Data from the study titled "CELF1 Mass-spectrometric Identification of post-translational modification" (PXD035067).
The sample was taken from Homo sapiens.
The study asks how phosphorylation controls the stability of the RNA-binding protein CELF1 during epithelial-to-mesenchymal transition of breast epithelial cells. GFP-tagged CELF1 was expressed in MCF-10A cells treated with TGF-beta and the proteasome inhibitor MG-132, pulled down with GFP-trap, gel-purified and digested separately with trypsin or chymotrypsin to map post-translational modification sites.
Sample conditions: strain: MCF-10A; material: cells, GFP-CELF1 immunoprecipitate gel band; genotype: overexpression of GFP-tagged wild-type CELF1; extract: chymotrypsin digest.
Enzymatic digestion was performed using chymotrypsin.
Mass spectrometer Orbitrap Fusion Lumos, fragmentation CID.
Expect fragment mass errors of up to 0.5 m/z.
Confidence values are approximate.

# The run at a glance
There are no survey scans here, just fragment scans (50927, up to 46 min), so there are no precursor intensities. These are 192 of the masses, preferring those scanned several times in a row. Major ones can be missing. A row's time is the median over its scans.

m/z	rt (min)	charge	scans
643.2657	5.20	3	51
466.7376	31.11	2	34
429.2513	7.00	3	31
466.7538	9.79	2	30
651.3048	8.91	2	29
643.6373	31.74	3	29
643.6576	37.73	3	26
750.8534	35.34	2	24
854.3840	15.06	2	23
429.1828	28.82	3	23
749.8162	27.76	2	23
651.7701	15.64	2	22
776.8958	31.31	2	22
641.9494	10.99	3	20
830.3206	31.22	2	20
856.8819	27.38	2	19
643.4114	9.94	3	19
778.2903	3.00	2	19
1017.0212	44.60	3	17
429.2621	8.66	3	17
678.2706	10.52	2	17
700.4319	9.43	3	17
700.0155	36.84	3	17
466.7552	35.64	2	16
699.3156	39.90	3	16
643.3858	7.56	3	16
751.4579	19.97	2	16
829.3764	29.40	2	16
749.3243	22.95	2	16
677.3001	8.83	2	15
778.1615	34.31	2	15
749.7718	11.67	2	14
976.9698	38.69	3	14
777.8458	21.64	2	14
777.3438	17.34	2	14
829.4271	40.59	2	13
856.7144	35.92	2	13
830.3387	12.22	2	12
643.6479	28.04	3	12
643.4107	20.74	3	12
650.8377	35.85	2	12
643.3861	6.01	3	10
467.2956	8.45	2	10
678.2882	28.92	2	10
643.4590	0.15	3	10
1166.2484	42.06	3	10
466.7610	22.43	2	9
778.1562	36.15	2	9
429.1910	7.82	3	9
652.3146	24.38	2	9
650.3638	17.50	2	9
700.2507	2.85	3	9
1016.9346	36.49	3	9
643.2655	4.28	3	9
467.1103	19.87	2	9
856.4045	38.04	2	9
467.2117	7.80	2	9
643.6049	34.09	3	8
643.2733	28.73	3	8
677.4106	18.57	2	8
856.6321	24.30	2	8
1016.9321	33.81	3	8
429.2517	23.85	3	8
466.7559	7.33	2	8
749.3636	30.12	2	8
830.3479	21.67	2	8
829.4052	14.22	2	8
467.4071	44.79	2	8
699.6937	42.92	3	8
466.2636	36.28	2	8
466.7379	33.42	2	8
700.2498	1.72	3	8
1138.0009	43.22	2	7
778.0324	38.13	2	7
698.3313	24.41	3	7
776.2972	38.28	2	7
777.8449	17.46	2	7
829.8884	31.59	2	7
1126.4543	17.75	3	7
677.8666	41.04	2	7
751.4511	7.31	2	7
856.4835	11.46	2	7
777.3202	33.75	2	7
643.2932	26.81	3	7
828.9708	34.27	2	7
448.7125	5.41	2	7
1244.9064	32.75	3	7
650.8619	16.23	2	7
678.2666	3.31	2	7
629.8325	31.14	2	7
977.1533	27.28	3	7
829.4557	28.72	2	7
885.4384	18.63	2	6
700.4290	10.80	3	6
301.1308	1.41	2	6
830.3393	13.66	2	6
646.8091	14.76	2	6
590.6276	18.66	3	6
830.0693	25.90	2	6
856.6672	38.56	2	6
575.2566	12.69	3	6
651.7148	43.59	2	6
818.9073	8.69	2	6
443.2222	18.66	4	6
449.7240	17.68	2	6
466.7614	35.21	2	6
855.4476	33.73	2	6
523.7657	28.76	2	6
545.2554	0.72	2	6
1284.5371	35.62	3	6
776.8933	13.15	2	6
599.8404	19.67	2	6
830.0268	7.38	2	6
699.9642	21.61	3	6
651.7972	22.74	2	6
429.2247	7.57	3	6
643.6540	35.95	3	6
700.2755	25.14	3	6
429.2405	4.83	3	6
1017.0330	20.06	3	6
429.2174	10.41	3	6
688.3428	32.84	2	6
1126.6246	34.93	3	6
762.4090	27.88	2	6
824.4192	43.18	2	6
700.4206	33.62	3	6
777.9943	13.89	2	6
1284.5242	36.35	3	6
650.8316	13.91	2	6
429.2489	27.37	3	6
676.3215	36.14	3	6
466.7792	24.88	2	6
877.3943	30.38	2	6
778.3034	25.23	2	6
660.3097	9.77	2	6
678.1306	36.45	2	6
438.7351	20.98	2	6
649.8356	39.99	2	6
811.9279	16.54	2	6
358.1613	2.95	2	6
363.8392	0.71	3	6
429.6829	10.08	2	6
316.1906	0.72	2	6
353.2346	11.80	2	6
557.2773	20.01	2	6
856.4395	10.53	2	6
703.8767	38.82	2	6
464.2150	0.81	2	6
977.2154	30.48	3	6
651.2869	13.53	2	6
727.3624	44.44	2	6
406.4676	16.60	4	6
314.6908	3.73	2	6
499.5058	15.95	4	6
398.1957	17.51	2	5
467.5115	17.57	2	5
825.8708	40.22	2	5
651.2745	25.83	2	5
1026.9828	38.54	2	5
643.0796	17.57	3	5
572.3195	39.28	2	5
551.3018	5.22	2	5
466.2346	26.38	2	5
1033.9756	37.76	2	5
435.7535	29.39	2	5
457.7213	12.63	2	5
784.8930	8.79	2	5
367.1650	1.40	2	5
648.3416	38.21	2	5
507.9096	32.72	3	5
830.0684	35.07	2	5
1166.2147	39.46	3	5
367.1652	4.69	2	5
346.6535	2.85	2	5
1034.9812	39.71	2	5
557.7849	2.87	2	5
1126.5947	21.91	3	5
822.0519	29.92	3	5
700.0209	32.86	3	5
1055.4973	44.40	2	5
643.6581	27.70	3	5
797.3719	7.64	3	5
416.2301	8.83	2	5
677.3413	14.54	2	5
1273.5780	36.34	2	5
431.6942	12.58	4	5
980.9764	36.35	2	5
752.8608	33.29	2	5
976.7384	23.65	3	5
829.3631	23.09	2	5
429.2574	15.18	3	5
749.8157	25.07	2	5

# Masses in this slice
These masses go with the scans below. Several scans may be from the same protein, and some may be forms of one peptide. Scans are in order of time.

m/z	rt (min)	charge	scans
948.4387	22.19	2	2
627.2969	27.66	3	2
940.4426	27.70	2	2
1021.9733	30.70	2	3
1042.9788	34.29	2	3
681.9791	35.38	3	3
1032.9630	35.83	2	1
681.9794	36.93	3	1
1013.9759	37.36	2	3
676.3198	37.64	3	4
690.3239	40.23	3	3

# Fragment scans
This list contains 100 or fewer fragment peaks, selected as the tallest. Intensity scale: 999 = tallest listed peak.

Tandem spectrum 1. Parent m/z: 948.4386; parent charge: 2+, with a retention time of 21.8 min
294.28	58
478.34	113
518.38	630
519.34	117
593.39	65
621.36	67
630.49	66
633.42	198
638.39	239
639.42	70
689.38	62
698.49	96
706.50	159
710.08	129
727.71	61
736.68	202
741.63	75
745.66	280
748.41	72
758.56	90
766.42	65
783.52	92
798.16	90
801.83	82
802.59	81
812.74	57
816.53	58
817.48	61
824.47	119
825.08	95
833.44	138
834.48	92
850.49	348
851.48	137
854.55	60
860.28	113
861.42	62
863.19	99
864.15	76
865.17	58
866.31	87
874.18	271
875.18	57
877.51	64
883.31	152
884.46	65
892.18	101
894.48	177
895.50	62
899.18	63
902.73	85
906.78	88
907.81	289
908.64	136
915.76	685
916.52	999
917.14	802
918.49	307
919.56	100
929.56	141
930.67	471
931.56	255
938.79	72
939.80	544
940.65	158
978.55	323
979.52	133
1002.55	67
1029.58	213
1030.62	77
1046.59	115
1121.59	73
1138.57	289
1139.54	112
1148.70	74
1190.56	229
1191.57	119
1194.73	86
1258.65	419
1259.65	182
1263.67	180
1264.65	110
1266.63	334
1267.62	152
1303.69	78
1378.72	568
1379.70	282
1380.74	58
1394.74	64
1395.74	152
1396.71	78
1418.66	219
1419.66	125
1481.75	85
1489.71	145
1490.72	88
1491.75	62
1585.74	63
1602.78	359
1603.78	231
What each peak is:
| m/z | ion |
|---|---|
| 294.28 | y2 |
| 478.34 | y4 |
| 593.39 | y5 |
| 706.50 | y6 |
| 918.49 | y8 |
| 1046.59 | y9 |
| 1258.65 | y11 |
| 1395.74 | y12 |
| 698.49 | y12++ |
| 863.19 | y15++ |
| 638.39 | b6 |
| 850.49 | b8 |
| 978.55 | b9 |
| 1190.56 | b11 |
| 1303.69 | b12 |
| 1418.66 | b13 |
| 710.08 | b13++ |
| 1489.71 | b14 |
| 1602.78 | b15 |
| 1029.58 | y9-NH3 |
| 1378.72 | y12-NH3 |
| 621.36 | b6-NH3 |
| 833.44 | b8-NH3 |
| 1585.74 | b15-NH3 |
| 939.80 | precursor-H2O++ |
| 639.42 | b6 isotope |
| 834.48 | b8-NH3 isotope |
| 851.48 | b8 isotope |
| 919.56 | y8 isotope |
| 979.52 | b9 isotope |
| 1030.62 | y9-NH3 isotope |
| 1191.57 | b11 isotope |
| 1259.65 | y11 isotope |
| 1379.70 | y12-NH3 isotope |
| 1396.71 | y12 isotope |
| 1419.66 | b13 isotope |
| 1490.72 | b14 isotope |
| 1603.78 | b15 isotope |
Candidate peptides: {"NGTLDHPDQPDLDAIKM[Oxidation]": 0.99}
Source protein: CUGBP Elav-like family member 1 (CELF1, Q92879)

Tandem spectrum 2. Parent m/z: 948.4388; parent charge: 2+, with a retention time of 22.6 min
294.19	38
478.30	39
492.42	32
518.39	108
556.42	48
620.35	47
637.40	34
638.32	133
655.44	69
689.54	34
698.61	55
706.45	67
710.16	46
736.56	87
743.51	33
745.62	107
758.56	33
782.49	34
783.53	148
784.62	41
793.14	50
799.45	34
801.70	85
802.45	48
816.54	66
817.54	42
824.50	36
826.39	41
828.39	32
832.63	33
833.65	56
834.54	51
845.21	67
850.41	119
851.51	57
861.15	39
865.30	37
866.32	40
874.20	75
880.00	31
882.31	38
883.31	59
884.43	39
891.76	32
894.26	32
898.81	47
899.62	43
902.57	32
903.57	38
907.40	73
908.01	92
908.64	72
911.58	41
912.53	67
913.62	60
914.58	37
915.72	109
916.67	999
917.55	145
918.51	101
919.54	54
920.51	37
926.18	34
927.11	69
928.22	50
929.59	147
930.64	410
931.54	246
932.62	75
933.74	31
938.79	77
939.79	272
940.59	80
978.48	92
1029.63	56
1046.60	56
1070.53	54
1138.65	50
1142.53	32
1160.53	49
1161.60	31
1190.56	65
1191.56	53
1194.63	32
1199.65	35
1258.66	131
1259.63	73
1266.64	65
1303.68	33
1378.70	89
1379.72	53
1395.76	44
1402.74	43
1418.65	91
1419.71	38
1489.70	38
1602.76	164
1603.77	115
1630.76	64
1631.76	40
Same precursor as scan 1. Recurring here: that scan's b15, y2, y4, y6, y8, y9, y11 and y12.
What each peak is:
| m/z | ion |
|---|---|
| 294.19 | y2 |
| 478.30 | y4 |
| 706.45 | y6 |
| 918.51 | y8 |
| 1046.60 | y9 |
| 1258.66 | y11 |
| 1395.76 | y12 |
| 638.32 | b6 |
| 850.41 | b8 |
| 978.48 | b9 |
| 1190.56 | b11 |
| 1303.68 | b12 |
| 1418.65 | b13 |
| 1489.70 | b14 |
| 745.62 | b14++ |
| 1602.76 | b15 |
| 1378.70 | y12-NH3 |
| 620.35 | b6-H2O |
| 736.56 | b14-H2O++ |
| 939.79 | precursor-H2O++ |
| 851.51 | b8 isotope |
| 919.54 | y8 isotope |
| 1191.56 | b11 isotope |
| 1259.63 | y11 isotope |
| 1379.72 | y12-NH3 isotope |
| 1419.71 | b13 isotope |
| 1603.77 | b15 isotope |
Candidate peptides: {"NGTLDHPDQPDLDAIKM[Oxidation]": 0.99}
Source protein: CUGBP Elav-like family member 1 (CELF1, Q92879)

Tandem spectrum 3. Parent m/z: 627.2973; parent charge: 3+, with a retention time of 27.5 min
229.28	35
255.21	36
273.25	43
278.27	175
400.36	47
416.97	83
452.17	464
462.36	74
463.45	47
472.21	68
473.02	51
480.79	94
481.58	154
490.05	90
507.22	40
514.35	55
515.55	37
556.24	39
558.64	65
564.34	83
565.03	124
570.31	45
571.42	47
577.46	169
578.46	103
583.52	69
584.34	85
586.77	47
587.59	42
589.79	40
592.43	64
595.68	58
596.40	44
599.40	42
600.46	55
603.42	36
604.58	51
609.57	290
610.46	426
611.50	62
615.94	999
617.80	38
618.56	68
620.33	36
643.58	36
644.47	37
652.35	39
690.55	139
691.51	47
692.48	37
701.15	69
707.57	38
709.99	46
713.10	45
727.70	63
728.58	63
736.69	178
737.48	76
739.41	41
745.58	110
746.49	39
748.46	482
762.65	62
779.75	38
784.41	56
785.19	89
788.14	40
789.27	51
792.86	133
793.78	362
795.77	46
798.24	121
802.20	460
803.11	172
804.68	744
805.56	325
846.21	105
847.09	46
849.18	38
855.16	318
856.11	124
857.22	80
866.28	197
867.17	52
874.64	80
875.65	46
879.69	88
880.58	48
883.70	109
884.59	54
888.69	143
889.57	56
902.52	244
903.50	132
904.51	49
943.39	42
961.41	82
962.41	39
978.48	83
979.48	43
Relative to scan 1, this peptide measures about 15.99 Da lighter. Recurring here: that scan's b9 and b13++. Shifted by that mass: scan 1's y2 to 278.27, y4 to 462.36, y5 to 577.46, y6 to 690.55, y8 to 902.52.
What each peak is:
| m/z | ion |
|---|---|
| 278.27 | y2 |
| 462.36 | y4 |
| 577.46 | y5 |
| 690.55 | y6 |
| 805.56 | y7 |
| 902.52 | y8 |
| 452.17 | y8++ |
| 804.68 | y14++ |
| 855.16 | y15++ |
| 883.70 | y16++ |
| 273.25 | b3 |
| 978.48 | b9 |
| 490.05 | b9++ |
| 709.99 | b13++ |
| 745.58 | b14++ |
| 802.20 | b15++ |
| 866.28 | b16++ |
| 846.21 | y15-H2O++ |
| 874.64 | y16-H2O++ |
| 255.21 | b3-H2O |
| 416.97 | b8-H2O++ |
| 736.69 | b14-H2O++ |
| 610.46 | a6 |
| 691.51 | y6 isotope |
| 903.50 | y8 isotope |
| 979.48 | b9 isotope |
Candidate peptides: {"NGTLDHPDQPDLDAIKM": 0.99}
Source protein: CUGBP Elav-like family member 1 (CELF1, Q92879)

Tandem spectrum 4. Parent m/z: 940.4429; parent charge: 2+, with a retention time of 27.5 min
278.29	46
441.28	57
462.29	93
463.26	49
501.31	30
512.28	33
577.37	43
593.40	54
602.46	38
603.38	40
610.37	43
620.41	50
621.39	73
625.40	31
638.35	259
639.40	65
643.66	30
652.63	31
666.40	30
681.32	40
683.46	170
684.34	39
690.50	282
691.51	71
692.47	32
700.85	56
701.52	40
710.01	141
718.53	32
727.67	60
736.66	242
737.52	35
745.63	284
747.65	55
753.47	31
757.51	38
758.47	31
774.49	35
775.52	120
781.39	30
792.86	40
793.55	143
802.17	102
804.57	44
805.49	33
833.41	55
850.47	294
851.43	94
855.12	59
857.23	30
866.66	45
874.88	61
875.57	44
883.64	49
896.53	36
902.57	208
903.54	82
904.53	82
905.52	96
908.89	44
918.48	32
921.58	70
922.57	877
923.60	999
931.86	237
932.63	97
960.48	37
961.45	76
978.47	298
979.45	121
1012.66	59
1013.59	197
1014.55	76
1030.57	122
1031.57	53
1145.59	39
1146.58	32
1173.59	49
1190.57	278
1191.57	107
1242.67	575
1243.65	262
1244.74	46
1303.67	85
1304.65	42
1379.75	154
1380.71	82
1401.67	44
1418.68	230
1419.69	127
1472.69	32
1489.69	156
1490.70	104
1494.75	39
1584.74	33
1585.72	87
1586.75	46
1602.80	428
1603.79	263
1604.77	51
The same neutral mass as scan 3, in a different charge state and at about the same time. The peaks in common include scan 3's b15++, y2, y4, y5, y7, y8, y14++ and y15++.
What each peak is:
| m/z | ion |
|---|---|
| 278.29 | y2 |
| 462.29 | y4 |
| 577.37 | y5 |
| 805.49 | y7 |
| 902.57 | y8 |
| 1030.57 | y9 |
| 1145.59 | y10 |
| 1242.67 | y11 |
| 1379.75 | y12 |
| 1494.75 | y13 |
| 804.57 | y14++ |
| 855.12 | y15++ |
| 501.31 | b5 |
| 638.35 | b6 |
| 850.47 | b8 |
| 978.47 | b9 |
| 1190.57 | b11 |
| 1303.67 | b12 |
| 1418.68 | b13 |
| 710.01 | b13++ |
| 1489.69 | b14 |
| 745.63 | b14++ |
| 1602.80 | b15 |
| 802.17 | b15++ |
| 1012.66 | y9-H2O |
| 1013.59 | y9-NH3 |
| 620.41 | b6-H2O |
| 621.39 | b6-NH3 |
| 833.41 | b8-NH3 |
| 960.48 | b9-H2O |
| 961.45 | b9-NH3 |
| 1173.59 | b11-NH3 |
| 1401.67 | b13-NH3 |
| 1472.69 | b14-NH3 |
| 1584.74 | b15-H2O |
| 1585.72 | b15-NH3 |
| 610.37 | a6 |
| 690.50 | y6 or y12++ |
| 639.40 | b6 isotope |
| 851.43 | b8 isotope |
| 903.54 | y8 isotope |
| 979.45 | b9 isotope |
| 1014.55 | y9-NH3 isotope |
| 1031.57 | y9 isotope |
| 1146.58 | y10 isotope |
| 1191.57 | b11 isotope |
| 1243.65 | y11 isotope |
| 1304.65 | b12 isotope |
| 1380.71 | y12 isotope |
| 1419.69 | b13 isotope |
| 1490.70 | b14 isotope |
| 1586.75 | b15-NH3 isotope |
| 1603.79 | b15 isotope |
Candidate peptides: {"NGTLDHPDQPDLDAIKM": 0.99}
Source protein: CUGBP Elav-like family member 1 (CELF1, Q92879)

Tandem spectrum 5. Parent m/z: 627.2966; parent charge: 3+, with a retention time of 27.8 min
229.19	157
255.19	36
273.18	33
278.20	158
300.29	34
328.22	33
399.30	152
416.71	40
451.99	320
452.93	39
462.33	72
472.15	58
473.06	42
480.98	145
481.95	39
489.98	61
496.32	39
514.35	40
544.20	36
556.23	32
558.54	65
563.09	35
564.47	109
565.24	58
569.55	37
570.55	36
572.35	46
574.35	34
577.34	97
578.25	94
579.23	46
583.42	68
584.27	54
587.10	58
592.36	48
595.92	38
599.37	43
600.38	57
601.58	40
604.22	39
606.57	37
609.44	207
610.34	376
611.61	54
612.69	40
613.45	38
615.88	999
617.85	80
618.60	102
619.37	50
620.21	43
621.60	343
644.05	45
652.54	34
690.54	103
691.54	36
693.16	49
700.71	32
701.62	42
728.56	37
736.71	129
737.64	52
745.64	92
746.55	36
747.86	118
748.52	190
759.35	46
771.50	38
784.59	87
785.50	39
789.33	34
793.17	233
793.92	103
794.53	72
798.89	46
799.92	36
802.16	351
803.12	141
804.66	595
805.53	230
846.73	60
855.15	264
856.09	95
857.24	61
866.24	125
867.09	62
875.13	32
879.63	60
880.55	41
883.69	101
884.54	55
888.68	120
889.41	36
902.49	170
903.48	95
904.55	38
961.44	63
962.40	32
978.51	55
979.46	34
The same precursor as scan 3 and at about the same time. Recurring here: scan 3's y2, y4, y5, y8, y8++, y14++, y15++ and y16++.
What each peak is:
| m/z | ion |
|---|---|
| 278.20 | y2 |
| 462.33 | y4 |
| 577.34 | y5 |
| 902.49 | y8 |
| 451.99 | y8++ |
| 747.86 | y13++ |
| 804.66 | y14++ |
| 855.15 | y15++ |
| 883.69 | y16++ |
| 273.18 | b3 |
| 978.51 | b9 |
| 745.64 | b14++ |
| 802.16 | b15++ |
| 866.24 | b16++ |
| 480.98 | b9-H2O++ |
| 793.17 | b15-H2O++ |
| 610.34 | a6 |
| 564.47 | y10-H2O++ or y15-H2O+++ |
| 690.54 | y6 or y12++ |
| 621.60 | precursor-H2O+++ |
| 903.48 | y8 isotope |
| 979.46 | b9 isotope |
Candidate peptides: {"NGTLDHPDQPDLDAIKM": 0.99}
Source protein: CUGBP Elav-like family member 1 (CELF1, Q92879)

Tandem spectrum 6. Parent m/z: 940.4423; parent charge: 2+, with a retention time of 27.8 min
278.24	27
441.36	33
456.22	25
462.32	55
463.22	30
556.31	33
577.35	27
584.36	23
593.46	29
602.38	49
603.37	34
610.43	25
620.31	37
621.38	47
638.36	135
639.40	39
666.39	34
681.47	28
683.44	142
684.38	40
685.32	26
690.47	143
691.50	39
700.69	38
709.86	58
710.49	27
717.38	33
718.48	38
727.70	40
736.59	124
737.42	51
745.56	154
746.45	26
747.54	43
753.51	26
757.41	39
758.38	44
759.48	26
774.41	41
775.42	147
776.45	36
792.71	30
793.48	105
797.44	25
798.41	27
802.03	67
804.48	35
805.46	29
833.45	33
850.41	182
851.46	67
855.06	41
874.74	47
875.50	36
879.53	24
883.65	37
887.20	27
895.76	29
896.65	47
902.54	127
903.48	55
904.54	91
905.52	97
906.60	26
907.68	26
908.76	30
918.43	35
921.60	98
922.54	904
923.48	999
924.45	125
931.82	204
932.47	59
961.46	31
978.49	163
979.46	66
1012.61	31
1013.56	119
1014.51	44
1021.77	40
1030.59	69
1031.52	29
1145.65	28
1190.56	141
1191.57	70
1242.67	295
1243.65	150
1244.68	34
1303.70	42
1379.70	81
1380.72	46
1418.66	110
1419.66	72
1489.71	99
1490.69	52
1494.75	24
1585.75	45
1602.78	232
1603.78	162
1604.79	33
Same neutral mass as scan 3, at another charge and at about the same time. Shared peaks include that scan's b14++, y2, y4, y5, y6, y7, y8 and y14++.
What each peak is:
| m/z | ion |
|---|---|
| 278.24 | y2 |
| 462.32 | y4 |
| 577.35 | y5 |
| 690.47 | y6 |
| 805.46 | y7 |
| 902.54 | y8 |
| 1030.59 | y9 |
| 1145.65 | y10 |
| 1242.67 | y11 |
| 1379.70 | y12 |
| 1494.75 | y13 |
| 804.48 | y14++ |
| 638.36 | b6 |
| 850.41 | b8 |
| 978.49 | b9 |
| 1190.56 | b11 |
| 1303.70 | b12 |
| 1418.66 | b13 |
| 1489.71 | b14 |
| 745.56 | b14++ |
| 1602.78 | b15 |
| 1012.61 | y9-H2O |
| 1013.56 | y9-NH3 |
| 620.31 | b6-H2O |
| 621.38 | b6-NH3 |
| 717.38 | b7-H2O |
| 718.48 | b7-NH3 |
| 833.45 | b8-NH3 |
| 961.46 | b9-NH3 |
| 1585.75 | b15-NH3 |
| 610.43 | a6 |
| 931.82 | precursor-H2O++ |
| 639.40 | b6 isotope |
| 691.50 | y6 isotope |
| 851.46 | b8 isotope |
| 903.48 | y8 isotope |
| 979.46 | b9 isotope |
| 1014.51 | y9-NH3 isotope |
| 1031.52 | y9 isotope |
| 1191.57 | b11 isotope |
| 1243.65 | y11 isotope |
| 1380.72 | y12 isotope |
| 1419.66 | b13 isotope |
| 1490.69 | b14 isotope |
| 1603.78 | b15 isotope |
Candidate peptides: {"NGTLDHPDQPDLDAIKM": 0.99}
Source protein: CUGBP Elav-like family member 1 (CELF1, Q92879)

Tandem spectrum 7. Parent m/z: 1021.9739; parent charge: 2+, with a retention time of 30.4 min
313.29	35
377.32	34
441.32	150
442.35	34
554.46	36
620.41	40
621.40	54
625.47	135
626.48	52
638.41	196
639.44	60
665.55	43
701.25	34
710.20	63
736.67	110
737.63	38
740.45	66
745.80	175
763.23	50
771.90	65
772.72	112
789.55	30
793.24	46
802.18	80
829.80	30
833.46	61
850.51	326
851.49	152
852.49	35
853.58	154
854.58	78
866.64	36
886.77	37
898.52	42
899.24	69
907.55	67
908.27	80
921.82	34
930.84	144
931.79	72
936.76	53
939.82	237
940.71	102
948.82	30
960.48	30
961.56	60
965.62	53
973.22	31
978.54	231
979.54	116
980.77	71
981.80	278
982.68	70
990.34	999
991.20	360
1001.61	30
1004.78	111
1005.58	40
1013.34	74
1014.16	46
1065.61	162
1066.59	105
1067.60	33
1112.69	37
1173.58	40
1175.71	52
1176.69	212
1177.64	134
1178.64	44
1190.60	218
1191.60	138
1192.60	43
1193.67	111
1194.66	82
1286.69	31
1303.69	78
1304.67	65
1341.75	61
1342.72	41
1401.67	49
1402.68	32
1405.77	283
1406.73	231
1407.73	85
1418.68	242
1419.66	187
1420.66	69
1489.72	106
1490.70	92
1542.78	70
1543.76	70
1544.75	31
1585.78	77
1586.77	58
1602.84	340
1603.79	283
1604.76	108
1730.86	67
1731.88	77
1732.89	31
Relative to scan 2, this peptide measures about 147.07 Da heavier. The peaks in common include scan 2's b6, b8, b9, b11, b12, b13, b14 and b15. Shifted by that mass: that scan's y2 to 441.32 (y3 here), y4 to 625.47 (y5 here), y6 to 853.58 (y7 here), y8 to 1065.61 (y9 here), y9 to 1193.67 (y10 here).
What each peak is:
| m/z | ion |
|---|---|
| 313.29 | y2 |
| 441.32 | y3 |
| 554.46 | y4 |
| 625.47 | y5 |
| 740.45 | y6 |
| 853.58 | y7 |
| 1065.61 | y9 |
| 1193.67 | y10 |
| 1405.77 | y12 |
| 1542.78 | y13 |
| 638.41 | b6 |
| 850.51 | b8 |
| 978.54 | b9 |
| 1190.60 | b11 |
| 1303.69 | b12 |
| 1418.68 | b13 |
| 1489.72 | b14 |
| 1602.84 | b15 |
| 802.18 | b15++ |
| 1730.86 | b16 |
| 939.82 | b17++ |
| 1175.71 | y10-H2O |
| 1176.69 | y10-NH3 |
| 620.41 | b6-H2O |
| 621.40 | b6-NH3 |
| 833.46 | b8-NH3 |
| 960.48 | b9-H2O |
| 961.56 | b9-NH3 |
| 1173.58 | b11-NH3 |
| 1286.69 | b12-NH3 |
| 1401.67 | b13-NH3 |
| 1585.78 | b15-NH3 |
| 442.35 | y3 isotope |
| 626.48 | y5 isotope |
| 639.44 | b6 isotope |
| 851.49 | b8 isotope |
| 854.58 | y7 isotope |
| 979.54 | b9 isotope |
| 1066.59 | y9 isotope |
| 1177.64 | y10-NH3 isotope |
| 1191.60 | b11 isotope |
| 1194.66 | y10 isotope |
| 1304.67 | b12 isotope |
| 1402.68 | b13-NH3 isotope |
| 1406.73 | y12 isotope |
| 1419.66 | b13 isotope |
| 1490.70 | b14 isotope |
| 1543.76 | y13 isotope |
| 1586.77 | b15-NH3 isotope |
| 1603.79 | b15 isotope |
| 1731.88 | b16 isotope |
Candidate peptides: {"NGTLDHPDQPDLDAIKM[Oxidation]F": 0.99}
Source protein: CUGBP Elav-like family member 1 (CELF1, Q92879)

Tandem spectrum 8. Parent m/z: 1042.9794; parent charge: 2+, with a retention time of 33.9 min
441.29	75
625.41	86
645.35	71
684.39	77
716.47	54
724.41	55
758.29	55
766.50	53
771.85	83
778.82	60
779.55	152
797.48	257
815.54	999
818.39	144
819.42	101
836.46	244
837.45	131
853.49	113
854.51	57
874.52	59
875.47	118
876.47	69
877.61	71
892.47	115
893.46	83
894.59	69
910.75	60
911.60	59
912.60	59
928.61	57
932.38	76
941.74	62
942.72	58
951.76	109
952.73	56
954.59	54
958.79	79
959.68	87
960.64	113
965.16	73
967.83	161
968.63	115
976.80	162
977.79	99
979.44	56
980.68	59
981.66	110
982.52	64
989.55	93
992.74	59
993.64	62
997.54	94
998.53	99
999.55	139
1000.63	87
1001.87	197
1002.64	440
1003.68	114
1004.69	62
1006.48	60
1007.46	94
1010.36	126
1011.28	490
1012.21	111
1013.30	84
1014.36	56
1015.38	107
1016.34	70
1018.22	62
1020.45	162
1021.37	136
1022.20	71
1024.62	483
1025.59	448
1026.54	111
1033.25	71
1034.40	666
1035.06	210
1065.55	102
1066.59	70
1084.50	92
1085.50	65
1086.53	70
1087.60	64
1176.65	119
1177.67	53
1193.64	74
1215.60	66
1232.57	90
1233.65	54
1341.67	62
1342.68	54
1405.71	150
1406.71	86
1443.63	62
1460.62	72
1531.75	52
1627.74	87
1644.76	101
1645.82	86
Compared with scan 7, the neutral mass is about 42.01 Da heavier. The peaks in common include that scan's y3, y5, y7, y9, y10 and y12. Moved by the same mass: that scan's b8 to 892.47, b9 to 1020.45, b11 to 1232.57, b13 to 1460.62, b14 to 1531.75.
What each peak is:
| m/z | ion |
|---|---|
| 441.29 | y3 |
| 625.41 | y5 |
| 853.49 | y7 |
| 1065.55 | y9 |
| 1193.64 | y10 |
| 1405.71 | y12 |
| 771.85 | y13++ |
| 965.16 | y17++ |
| 892.47 | b8 |
| 1020.45 | b9 |
| 1232.57 | b11 |
| 1460.62 | b13 |
| 1531.75 | b14 |
| 1644.76 | b15 |
| 960.64 | b17++ |
| 836.46 | y7-NH3 |
| 1176.65 | y10-NH3 |
| 874.52 | b8-H2O |
| 875.47 | b8-NH3 |
| 1002.64 | b9-H2O |
| 1215.60 | b11-NH3 |
| 1443.63 | b13-NH3 |
| 1627.74 | b15-NH3 |
| 1034.40 | precursor-H2O++ |
| 837.45 | y7-NH3 isotope |
| 854.51 | y7 isotope |
| 876.47 | b8-NH3 isotope |
| 893.46 | b8 isotope |
| 1003.68 | b9-H2O isotope |
| 1066.59 | y9 isotope |
| 1177.67 | y10-NH3 isotope |
| 1233.65 | b11 isotope |
| 1406.71 | y12 isotope |
| 1645.82 | b15 isotope |
Candidate peptides: {"[Acetyl]-NGTLDHPDQPDLDAIKM[Oxidation]F": 0.99}
Source protein: CUGBP Elav-like family member 1 (CELF1, Q92879)

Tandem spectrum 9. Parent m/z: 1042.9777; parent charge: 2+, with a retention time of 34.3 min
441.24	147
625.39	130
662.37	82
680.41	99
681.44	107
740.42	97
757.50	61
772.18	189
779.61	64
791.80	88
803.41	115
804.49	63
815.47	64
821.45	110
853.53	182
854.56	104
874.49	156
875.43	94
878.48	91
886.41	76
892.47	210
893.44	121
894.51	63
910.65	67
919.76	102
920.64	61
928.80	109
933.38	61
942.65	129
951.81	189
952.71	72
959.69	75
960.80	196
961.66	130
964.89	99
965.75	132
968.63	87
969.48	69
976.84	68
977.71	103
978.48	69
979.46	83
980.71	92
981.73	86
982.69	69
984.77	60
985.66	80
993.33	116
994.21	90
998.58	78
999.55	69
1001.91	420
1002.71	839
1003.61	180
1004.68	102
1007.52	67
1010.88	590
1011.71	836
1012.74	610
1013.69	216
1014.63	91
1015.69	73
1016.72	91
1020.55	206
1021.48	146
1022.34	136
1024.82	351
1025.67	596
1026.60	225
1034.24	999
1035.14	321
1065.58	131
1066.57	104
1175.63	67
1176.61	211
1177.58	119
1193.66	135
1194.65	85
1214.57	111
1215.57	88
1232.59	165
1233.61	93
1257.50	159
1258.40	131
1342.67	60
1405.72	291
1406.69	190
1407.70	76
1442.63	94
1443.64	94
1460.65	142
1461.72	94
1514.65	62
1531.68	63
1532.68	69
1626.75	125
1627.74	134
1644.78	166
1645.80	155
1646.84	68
Same precursor as scan 8 and at about the same time. Recurring here: scan 8's b15, y3, y5, y7, y9, y10, y12 and y13++.
What each peak is:
| m/z | ion |
|---|---|
| 441.24 | y3 |
| 625.39 | y5 |
| 740.42 | y6 |
| 853.53 | y7 |
| 968.63 | y8 |
| 1065.58 | y9 |
| 1193.66 | y10 |
| 1405.72 | y12 |
| 772.18 | y13++ |
| 680.41 | b6 |
| 892.47 | b8 |
| 1020.55 | b9 |
| 1232.59 | b11 |
| 1460.65 | b13 |
| 1531.68 | b14 |
| 1644.78 | b15 |
| 1175.63 | y10-H2O |
| 1176.61 | y10-NH3 |
| 662.37 | b6-H2O |
| 874.49 | b8-H2O |
| 1214.57 | b11-H2O |
| 1442.63 | b13-H2O |
| 1514.65 | b14-NH3 |
| 1626.75 | b15-H2O |
| 1034.24 | precursor-H2O++ |
| 854.56 | y7 isotope |
| 893.44 | b8 isotope |
| 969.48 | y8 isotope |
| 1021.48 | b9 isotope |
| 1066.57 | y9 isotope |
| 1177.58 | y10-NH3 isotope |
| 1194.65 | y10 isotope |
| 1233.61 | b11 isotope |
| 1406.69 | y12 isotope |
| 1461.72 | b13 isotope |
| 1532.68 | b14 isotope |
| 1645.80 | b15 isotope |
Candidate peptides: {"[Acetyl]-NGTLDHPDQPDLDAIKM[Oxidation]F": 0.99}
Source protein: CUGBP Elav-like family member 1 (CELF1, Q92879)

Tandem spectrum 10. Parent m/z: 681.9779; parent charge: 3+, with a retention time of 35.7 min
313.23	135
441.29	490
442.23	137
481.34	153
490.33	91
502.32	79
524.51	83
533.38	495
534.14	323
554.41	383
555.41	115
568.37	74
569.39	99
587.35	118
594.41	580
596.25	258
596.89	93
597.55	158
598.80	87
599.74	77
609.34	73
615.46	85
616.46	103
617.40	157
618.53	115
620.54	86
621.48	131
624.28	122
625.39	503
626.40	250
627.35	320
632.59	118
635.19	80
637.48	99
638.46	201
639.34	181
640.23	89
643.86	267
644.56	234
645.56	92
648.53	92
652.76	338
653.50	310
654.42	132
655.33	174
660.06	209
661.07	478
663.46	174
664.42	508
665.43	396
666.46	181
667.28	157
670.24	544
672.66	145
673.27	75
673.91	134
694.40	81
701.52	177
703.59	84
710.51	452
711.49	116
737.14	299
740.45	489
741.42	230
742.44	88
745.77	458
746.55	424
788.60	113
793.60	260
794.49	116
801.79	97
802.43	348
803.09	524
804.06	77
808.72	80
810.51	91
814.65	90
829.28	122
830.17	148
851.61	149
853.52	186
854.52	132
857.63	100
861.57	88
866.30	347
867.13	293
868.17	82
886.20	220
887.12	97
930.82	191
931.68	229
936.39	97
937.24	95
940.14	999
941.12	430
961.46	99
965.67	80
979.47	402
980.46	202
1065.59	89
Against scan 7, the neutral mass is about 0.98 Da heavier. Recurring here: scan 7's b17++, y2, y3, y4, y5, y6, y7 and y9.
What each peak is:
| m/z | ion |
|---|---|
| 313.23 | y2 |
| 441.29 | y3 |
| 554.41 | y4 |
| 625.39 | y5 |
| 740.45 | y6 |
| 853.52 | y7 |
| 1065.59 | y9 |
| 533.38 | y9++ |
| 597.55 | y10++ |
| 703.59 | y12++ |
| 886.20 | y15++ |
| 502.32 | b5 |
| 979.47 | b9 |
| 490.33 | b9++ |
| 596.25 | b11++ |
| 652.76 | b12++ |
| 710.51 | b13++ |
| 745.77 | b14++ |
| 802.43 | b15++ |
| 866.30 | b16++ |
| 940.14 | b17++ |
| 627.35 | b17+++ |
| 961.46 | b9-H2O |
| 442.23 | y3 isotope |
| 555.41 | y4 isotope |
| 626.40 | y5 isotope |
| 741.42 | y6 isotope |
| 854.52 | y7 isotope |
| 980.46 | b9 isotope |
Candidate peptides: {"N[Deamidated]GTLDHPDQPDLDAIKM[Oxidation]F": 0.95}
Source protein: CUGBP Elav-like family member 1 (CELF1, Q92879)

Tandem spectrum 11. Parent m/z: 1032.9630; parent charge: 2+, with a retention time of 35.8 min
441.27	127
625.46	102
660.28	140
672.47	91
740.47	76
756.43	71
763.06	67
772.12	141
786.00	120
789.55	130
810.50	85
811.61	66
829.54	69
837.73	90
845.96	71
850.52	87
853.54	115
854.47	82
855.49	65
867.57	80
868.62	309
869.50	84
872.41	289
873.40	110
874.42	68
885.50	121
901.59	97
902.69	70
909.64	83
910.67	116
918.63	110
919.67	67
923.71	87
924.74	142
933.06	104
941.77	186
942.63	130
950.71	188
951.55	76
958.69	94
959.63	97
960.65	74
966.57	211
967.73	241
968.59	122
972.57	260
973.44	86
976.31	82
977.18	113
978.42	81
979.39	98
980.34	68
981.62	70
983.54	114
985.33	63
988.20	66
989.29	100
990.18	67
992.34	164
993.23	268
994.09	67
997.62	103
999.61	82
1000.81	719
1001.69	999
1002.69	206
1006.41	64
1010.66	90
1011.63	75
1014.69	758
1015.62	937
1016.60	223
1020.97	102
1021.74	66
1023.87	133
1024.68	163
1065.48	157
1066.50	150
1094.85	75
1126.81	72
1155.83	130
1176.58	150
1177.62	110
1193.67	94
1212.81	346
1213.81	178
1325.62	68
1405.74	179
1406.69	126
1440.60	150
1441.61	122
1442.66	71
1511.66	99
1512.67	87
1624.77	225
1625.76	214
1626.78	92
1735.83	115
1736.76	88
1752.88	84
What each peak is: no assignments
Candidate peptides: none found

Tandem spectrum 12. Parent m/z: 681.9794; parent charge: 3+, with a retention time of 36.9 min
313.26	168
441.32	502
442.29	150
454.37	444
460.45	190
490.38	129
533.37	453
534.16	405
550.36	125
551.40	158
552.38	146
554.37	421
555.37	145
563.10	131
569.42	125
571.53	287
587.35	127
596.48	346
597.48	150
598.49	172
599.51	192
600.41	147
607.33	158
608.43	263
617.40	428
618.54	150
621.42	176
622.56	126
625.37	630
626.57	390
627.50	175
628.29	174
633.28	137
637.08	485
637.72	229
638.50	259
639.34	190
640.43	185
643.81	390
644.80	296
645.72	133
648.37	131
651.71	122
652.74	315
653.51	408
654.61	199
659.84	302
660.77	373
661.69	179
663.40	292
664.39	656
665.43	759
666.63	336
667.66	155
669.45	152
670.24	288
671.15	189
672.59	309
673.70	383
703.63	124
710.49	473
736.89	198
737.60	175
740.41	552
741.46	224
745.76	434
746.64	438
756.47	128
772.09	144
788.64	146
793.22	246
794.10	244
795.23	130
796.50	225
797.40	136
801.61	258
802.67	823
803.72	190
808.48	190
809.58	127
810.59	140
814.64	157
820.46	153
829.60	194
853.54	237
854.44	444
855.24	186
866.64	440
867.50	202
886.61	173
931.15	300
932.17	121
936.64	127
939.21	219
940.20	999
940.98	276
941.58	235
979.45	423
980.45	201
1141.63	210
The same precursor as scan 10. Recurring here: scan 10's b17++, y3, y4, y5, y6, y7, y9++ and y12++.
What each peak is:
| m/z | ion |
|---|---|
| 441.32 | y3 |
| 554.37 | y4 |
| 625.37 | y5 |
| 740.41 | y6 |
| 853.54 | y7 |
| 533.37 | y9++ |
| 703.63 | y12++ |
| 772.09 | y13++ |
| 829.60 | y14++ |
| 936.64 | y16++ |
| 979.45 | b9 |
| 490.38 | b9++ |
| 596.48 | b11++ |
| 652.74 | b12++ |
| 710.49 | b13++ |
| 745.76 | b14++ |
| 802.67 | b15++ |
| 866.64 | b16++ |
| 940.20 | b17++ |
| 607.33 | y5-H2O |
| 313.26 | y2 or y5++ |
| 643.81 | y17+++ or b12-H2O++ |
| 442.29 | y3 isotope |
| 555.37 | y4 isotope |
| 741.46 | y6 isotope |
| 980.45 | b9 isotope |
Candidate peptides: {"N[Deamidated]GTLDHPDQPDLDAIKM[Oxidation]F": 0.90}
Source protein: CUGBP Elav-like family member 1 (CELF1, Q92879)

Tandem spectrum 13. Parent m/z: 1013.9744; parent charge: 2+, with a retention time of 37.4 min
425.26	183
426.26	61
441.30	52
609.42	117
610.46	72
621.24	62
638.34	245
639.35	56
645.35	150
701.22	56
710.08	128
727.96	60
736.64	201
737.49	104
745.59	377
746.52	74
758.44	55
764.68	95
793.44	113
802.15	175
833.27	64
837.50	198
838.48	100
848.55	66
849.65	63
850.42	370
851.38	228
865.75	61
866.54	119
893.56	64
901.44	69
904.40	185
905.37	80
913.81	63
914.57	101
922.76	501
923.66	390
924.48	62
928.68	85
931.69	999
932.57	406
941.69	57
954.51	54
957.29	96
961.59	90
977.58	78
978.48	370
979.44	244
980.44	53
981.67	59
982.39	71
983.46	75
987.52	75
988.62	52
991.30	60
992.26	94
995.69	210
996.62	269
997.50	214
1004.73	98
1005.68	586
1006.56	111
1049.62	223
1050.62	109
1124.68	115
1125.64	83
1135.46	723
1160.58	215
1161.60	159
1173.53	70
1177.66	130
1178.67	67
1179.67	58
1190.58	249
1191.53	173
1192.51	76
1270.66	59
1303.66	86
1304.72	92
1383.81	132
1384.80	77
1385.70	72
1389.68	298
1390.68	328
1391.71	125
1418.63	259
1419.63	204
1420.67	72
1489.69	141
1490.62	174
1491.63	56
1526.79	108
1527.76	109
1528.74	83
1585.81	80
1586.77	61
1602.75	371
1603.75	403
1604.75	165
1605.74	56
Compared with scan 7, the neutral mass is about 16.00 Da lighter. Shared peaks include scan 7's b8, b9, b11, b12, b13, b14, b15 and b15++. Moved by the same mass, divided by the ion's charge: scan 7's b17++ to 931.69, y3 to 425.26, y5 to 609.42, y7 to 837.50, y9 to 1049.62.
What each peak is:
| m/z | ion |
|---|---|
| 425.26 | y3 |
| 609.42 | y5 |
| 837.50 | y7 |
| 1049.62 | y9 |
| 1177.66 | y10 |
| 1389.68 | y12 |
| 1526.79 | y13 |
| 928.68 | y16++ |
| 957.29 | y17++ |
| 638.34 | b6 |
| 850.42 | b8 |
| 978.48 | b9 |
| 1190.58 | b11 |
| 1303.66 | b12 |
| 1418.63 | b13 |
| 710.08 | b13++ |
| 1489.69 | b14 |
| 745.59 | b14++ |
| 1602.75 | b15 |
| 802.15 | b15++ |
| 931.69 | b17++ |
| 1160.58 | y10-NH3 |
| 621.24 | b6-NH3 |
| 833.27 | b8-NH3 |
| 1173.53 | b11-NH3 |
| 1585.81 | b15-NH3 |
| 426.26 | y3 isotope |
| 639.35 | b6 isotope |
| 838.48 | y7 isotope |
| 851.38 | b8 isotope |
| 979.44 | b9 isotope |
| 1050.62 | y9 isotope |
| 1161.60 | y10-NH3 isotope |
| 1178.67 | y10 isotope |
| 1191.53 | b11 isotope |
| 1419.63 | b13 isotope |
| 1527.76 | y13 isotope |
| 1586.77 | b15-NH3 isotope |
| 1603.75 | b15 isotope |
Candidate peptides: {"NGTLDHPDQPDLDAIKMF": 0.99}
Source protein: CUGBP Elav-like family member 1 (CELF1, Q92879)

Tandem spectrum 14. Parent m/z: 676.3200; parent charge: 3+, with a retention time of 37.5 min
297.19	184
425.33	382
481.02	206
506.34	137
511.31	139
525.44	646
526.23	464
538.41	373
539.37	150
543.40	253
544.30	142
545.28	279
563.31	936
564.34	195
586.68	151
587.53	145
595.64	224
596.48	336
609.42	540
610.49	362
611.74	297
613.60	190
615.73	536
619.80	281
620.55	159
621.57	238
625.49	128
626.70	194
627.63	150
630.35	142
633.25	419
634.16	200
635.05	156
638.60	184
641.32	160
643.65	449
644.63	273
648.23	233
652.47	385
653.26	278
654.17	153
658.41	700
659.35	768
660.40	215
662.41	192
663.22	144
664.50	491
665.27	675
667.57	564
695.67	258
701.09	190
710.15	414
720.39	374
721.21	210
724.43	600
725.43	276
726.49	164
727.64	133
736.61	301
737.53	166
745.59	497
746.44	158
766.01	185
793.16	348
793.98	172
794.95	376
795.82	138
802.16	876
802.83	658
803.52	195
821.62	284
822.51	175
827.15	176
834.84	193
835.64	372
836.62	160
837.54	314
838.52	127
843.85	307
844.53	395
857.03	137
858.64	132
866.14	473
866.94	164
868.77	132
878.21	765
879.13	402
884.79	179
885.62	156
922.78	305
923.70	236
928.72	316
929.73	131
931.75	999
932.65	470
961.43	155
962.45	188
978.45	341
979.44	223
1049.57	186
The same neutral mass as scan 13, at another charge and at about the same time. Recurring here: that scan's b14++, b15++, b17++, y3, y5, y7, y9 and y16++.
What each peak is:
| m/z | ion |
|---|---|
| 297.19 | y2 |
| 425.33 | y3 |
| 538.41 | y4 |
| 609.42 | y5 |
| 724.43 | y6 |
| 837.54 | y7 |
| 1049.57 | y9 |
| 525.44 | y9++ |
| 695.67 | y12++ |
| 821.62 | y14++ |
| 878.21 | y15++ |
| 928.72 | y16++ |
| 978.45 | b9 |
| 652.47 | b12++ |
| 710.15 | b13++ |
| 745.59 | b14++ |
| 802.16 | b15++ |
| 866.14 | b16++ |
| 931.75 | b17++ |
| 539.37 | y4 isotope |
| 725.43 | y6 isotope |
| 838.52 | y7 isotope |
| 979.44 | b9 isotope |
Candidate peptides: {"NGTLDHPDQPDLDAIKMF": 0.99}
Source protein: CUGBP Elav-like family member 1 (CELF1, Q92879)

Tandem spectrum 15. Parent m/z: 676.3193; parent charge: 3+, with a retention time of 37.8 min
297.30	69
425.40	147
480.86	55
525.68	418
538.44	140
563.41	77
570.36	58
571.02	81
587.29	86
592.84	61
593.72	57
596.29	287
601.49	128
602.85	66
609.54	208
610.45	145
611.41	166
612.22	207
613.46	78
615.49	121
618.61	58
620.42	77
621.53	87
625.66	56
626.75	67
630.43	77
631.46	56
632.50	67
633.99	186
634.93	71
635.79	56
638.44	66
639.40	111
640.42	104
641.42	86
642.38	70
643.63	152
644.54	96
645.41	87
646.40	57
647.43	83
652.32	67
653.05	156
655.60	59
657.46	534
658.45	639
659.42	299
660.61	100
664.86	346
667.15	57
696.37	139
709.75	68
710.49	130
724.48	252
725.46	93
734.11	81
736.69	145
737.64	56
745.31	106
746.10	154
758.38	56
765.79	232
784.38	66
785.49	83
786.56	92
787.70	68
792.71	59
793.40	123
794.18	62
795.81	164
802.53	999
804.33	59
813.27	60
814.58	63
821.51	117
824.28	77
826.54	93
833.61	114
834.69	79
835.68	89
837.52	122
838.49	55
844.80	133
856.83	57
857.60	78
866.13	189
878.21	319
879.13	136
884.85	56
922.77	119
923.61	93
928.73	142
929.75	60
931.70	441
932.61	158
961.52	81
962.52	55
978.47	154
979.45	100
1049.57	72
The same neutral mass as scan 13, in a different charge state and at about the same time. Recurring here: that scan's b9, b17++, y3, y5, y7, y9 and y16++.
What each peak is:
| m/z | ion |
|---|---|
| 297.30 | y2 |
| 425.40 | y3 |
| 609.54 | y5 |
| 724.48 | y6 |
| 837.52 | y7 |
| 1049.57 | y9 |
| 525.68 | y9++ |
| 821.51 | y14++ |
| 878.21 | y15++ |
| 928.73 | y16++ |
| 978.47 | b9 |
| 866.13 | b16++ |
| 931.70 | b17++ |
| 620.42 | b6-H2O |
| 538.44 | y4 or b10++ |
| 725.46 | y6 isotope |
| 838.49 | y7 isotope |
| 979.45 | b9 isotope |
Candidate peptides: {"NGTLDHPDQPDLDAIKMF": 0.99}
Source protein: CUGBP Elav-like family member 1 (CELF1, Q92879)

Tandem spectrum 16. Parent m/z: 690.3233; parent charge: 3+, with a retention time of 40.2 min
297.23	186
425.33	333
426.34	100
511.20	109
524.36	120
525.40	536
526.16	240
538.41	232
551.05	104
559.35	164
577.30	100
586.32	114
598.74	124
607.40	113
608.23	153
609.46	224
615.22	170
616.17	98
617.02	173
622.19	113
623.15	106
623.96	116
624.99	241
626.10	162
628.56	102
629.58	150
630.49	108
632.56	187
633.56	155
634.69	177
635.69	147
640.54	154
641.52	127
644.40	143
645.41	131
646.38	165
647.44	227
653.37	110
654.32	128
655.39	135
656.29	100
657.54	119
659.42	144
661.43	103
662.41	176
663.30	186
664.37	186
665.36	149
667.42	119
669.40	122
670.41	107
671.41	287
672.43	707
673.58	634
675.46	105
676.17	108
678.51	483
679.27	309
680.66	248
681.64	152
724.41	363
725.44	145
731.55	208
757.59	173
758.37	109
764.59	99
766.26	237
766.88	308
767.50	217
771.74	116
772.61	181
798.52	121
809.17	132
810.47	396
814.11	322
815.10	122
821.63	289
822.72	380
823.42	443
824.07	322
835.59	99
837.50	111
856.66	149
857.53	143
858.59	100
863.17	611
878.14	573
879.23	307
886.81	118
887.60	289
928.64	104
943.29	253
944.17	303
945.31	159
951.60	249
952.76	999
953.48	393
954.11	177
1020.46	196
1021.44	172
Compared with scan 9, the neutral mass is about 15.99 Da lighter. The peaks in common include that scan's b9. Shifted by that mass: that scan's y3 to 425.33, y5 to 609.46, y6 to 724.41, y7 to 837.50.
What each peak is:
| m/z | ion |
|---|---|
| 297.23 | y2 |
| 425.33 | y3 |
| 538.41 | y4 |
| 609.46 | y5 |
| 724.41 | y6 |
| 837.50 | y7 |
| 525.40 | y9++ |
| 821.63 | y14++ |
| 878.14 | y15++ |
| 928.64 | y16++ |
| 1020.46 | b9 |
| 617.02 | b11++ |
| 952.76 | y8 or b17++ |
| 426.34 | y3 isotope |
| 725.44 | y6 isotope |
Candidate peptides: {"[Acetyl]-NGTLDHPDQPDLDAIKMF": 0.99}
Source protein: CUGBP Elav-like family member 1 (CELF1, Q92879)

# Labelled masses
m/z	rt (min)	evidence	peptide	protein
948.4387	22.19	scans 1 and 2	NGTLDHPDQPDLDAIKM[Oxidation]	CELF1
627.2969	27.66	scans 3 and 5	NGTLDHPDQPDLDAIKM	CELF1
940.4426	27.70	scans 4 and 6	NGTLDHPDQPDLDAIKM	CELF1
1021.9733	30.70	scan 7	NGTLDHPDQPDLDAIKM[Oxidation]F	CELF1
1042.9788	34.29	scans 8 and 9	[Acetyl]-NGTLDHPDQPDLDAIKM[Oxidation]F	CELF1
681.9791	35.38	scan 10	N[Deamidated]GTLDHPDQPDLDAIKM[Oxidation]F	CELF1
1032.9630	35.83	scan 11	no label	-
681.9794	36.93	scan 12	N[Deamidated]GTLDHPDQPDLDAIKM[Oxidation]F	CELF1
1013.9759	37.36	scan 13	NGTLDHPDQPDLDAIKMF	CELF1
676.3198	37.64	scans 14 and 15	NGTLDHPDQPDLDAIKMF	CELF1
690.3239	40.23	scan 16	[Acetyl]-NGTLDHPDQPDLDAIKMF	CELF1

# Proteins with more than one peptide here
- Scans 1, 2, 3, 4, 5, 6, 7, 8, 9, 10, 12, 13, 14, 15 and 16: 2 peptides of CUGBP Elav-like family member 1 (CELF1, Q92879). These scans cover residues 2-19 of its 486 residues.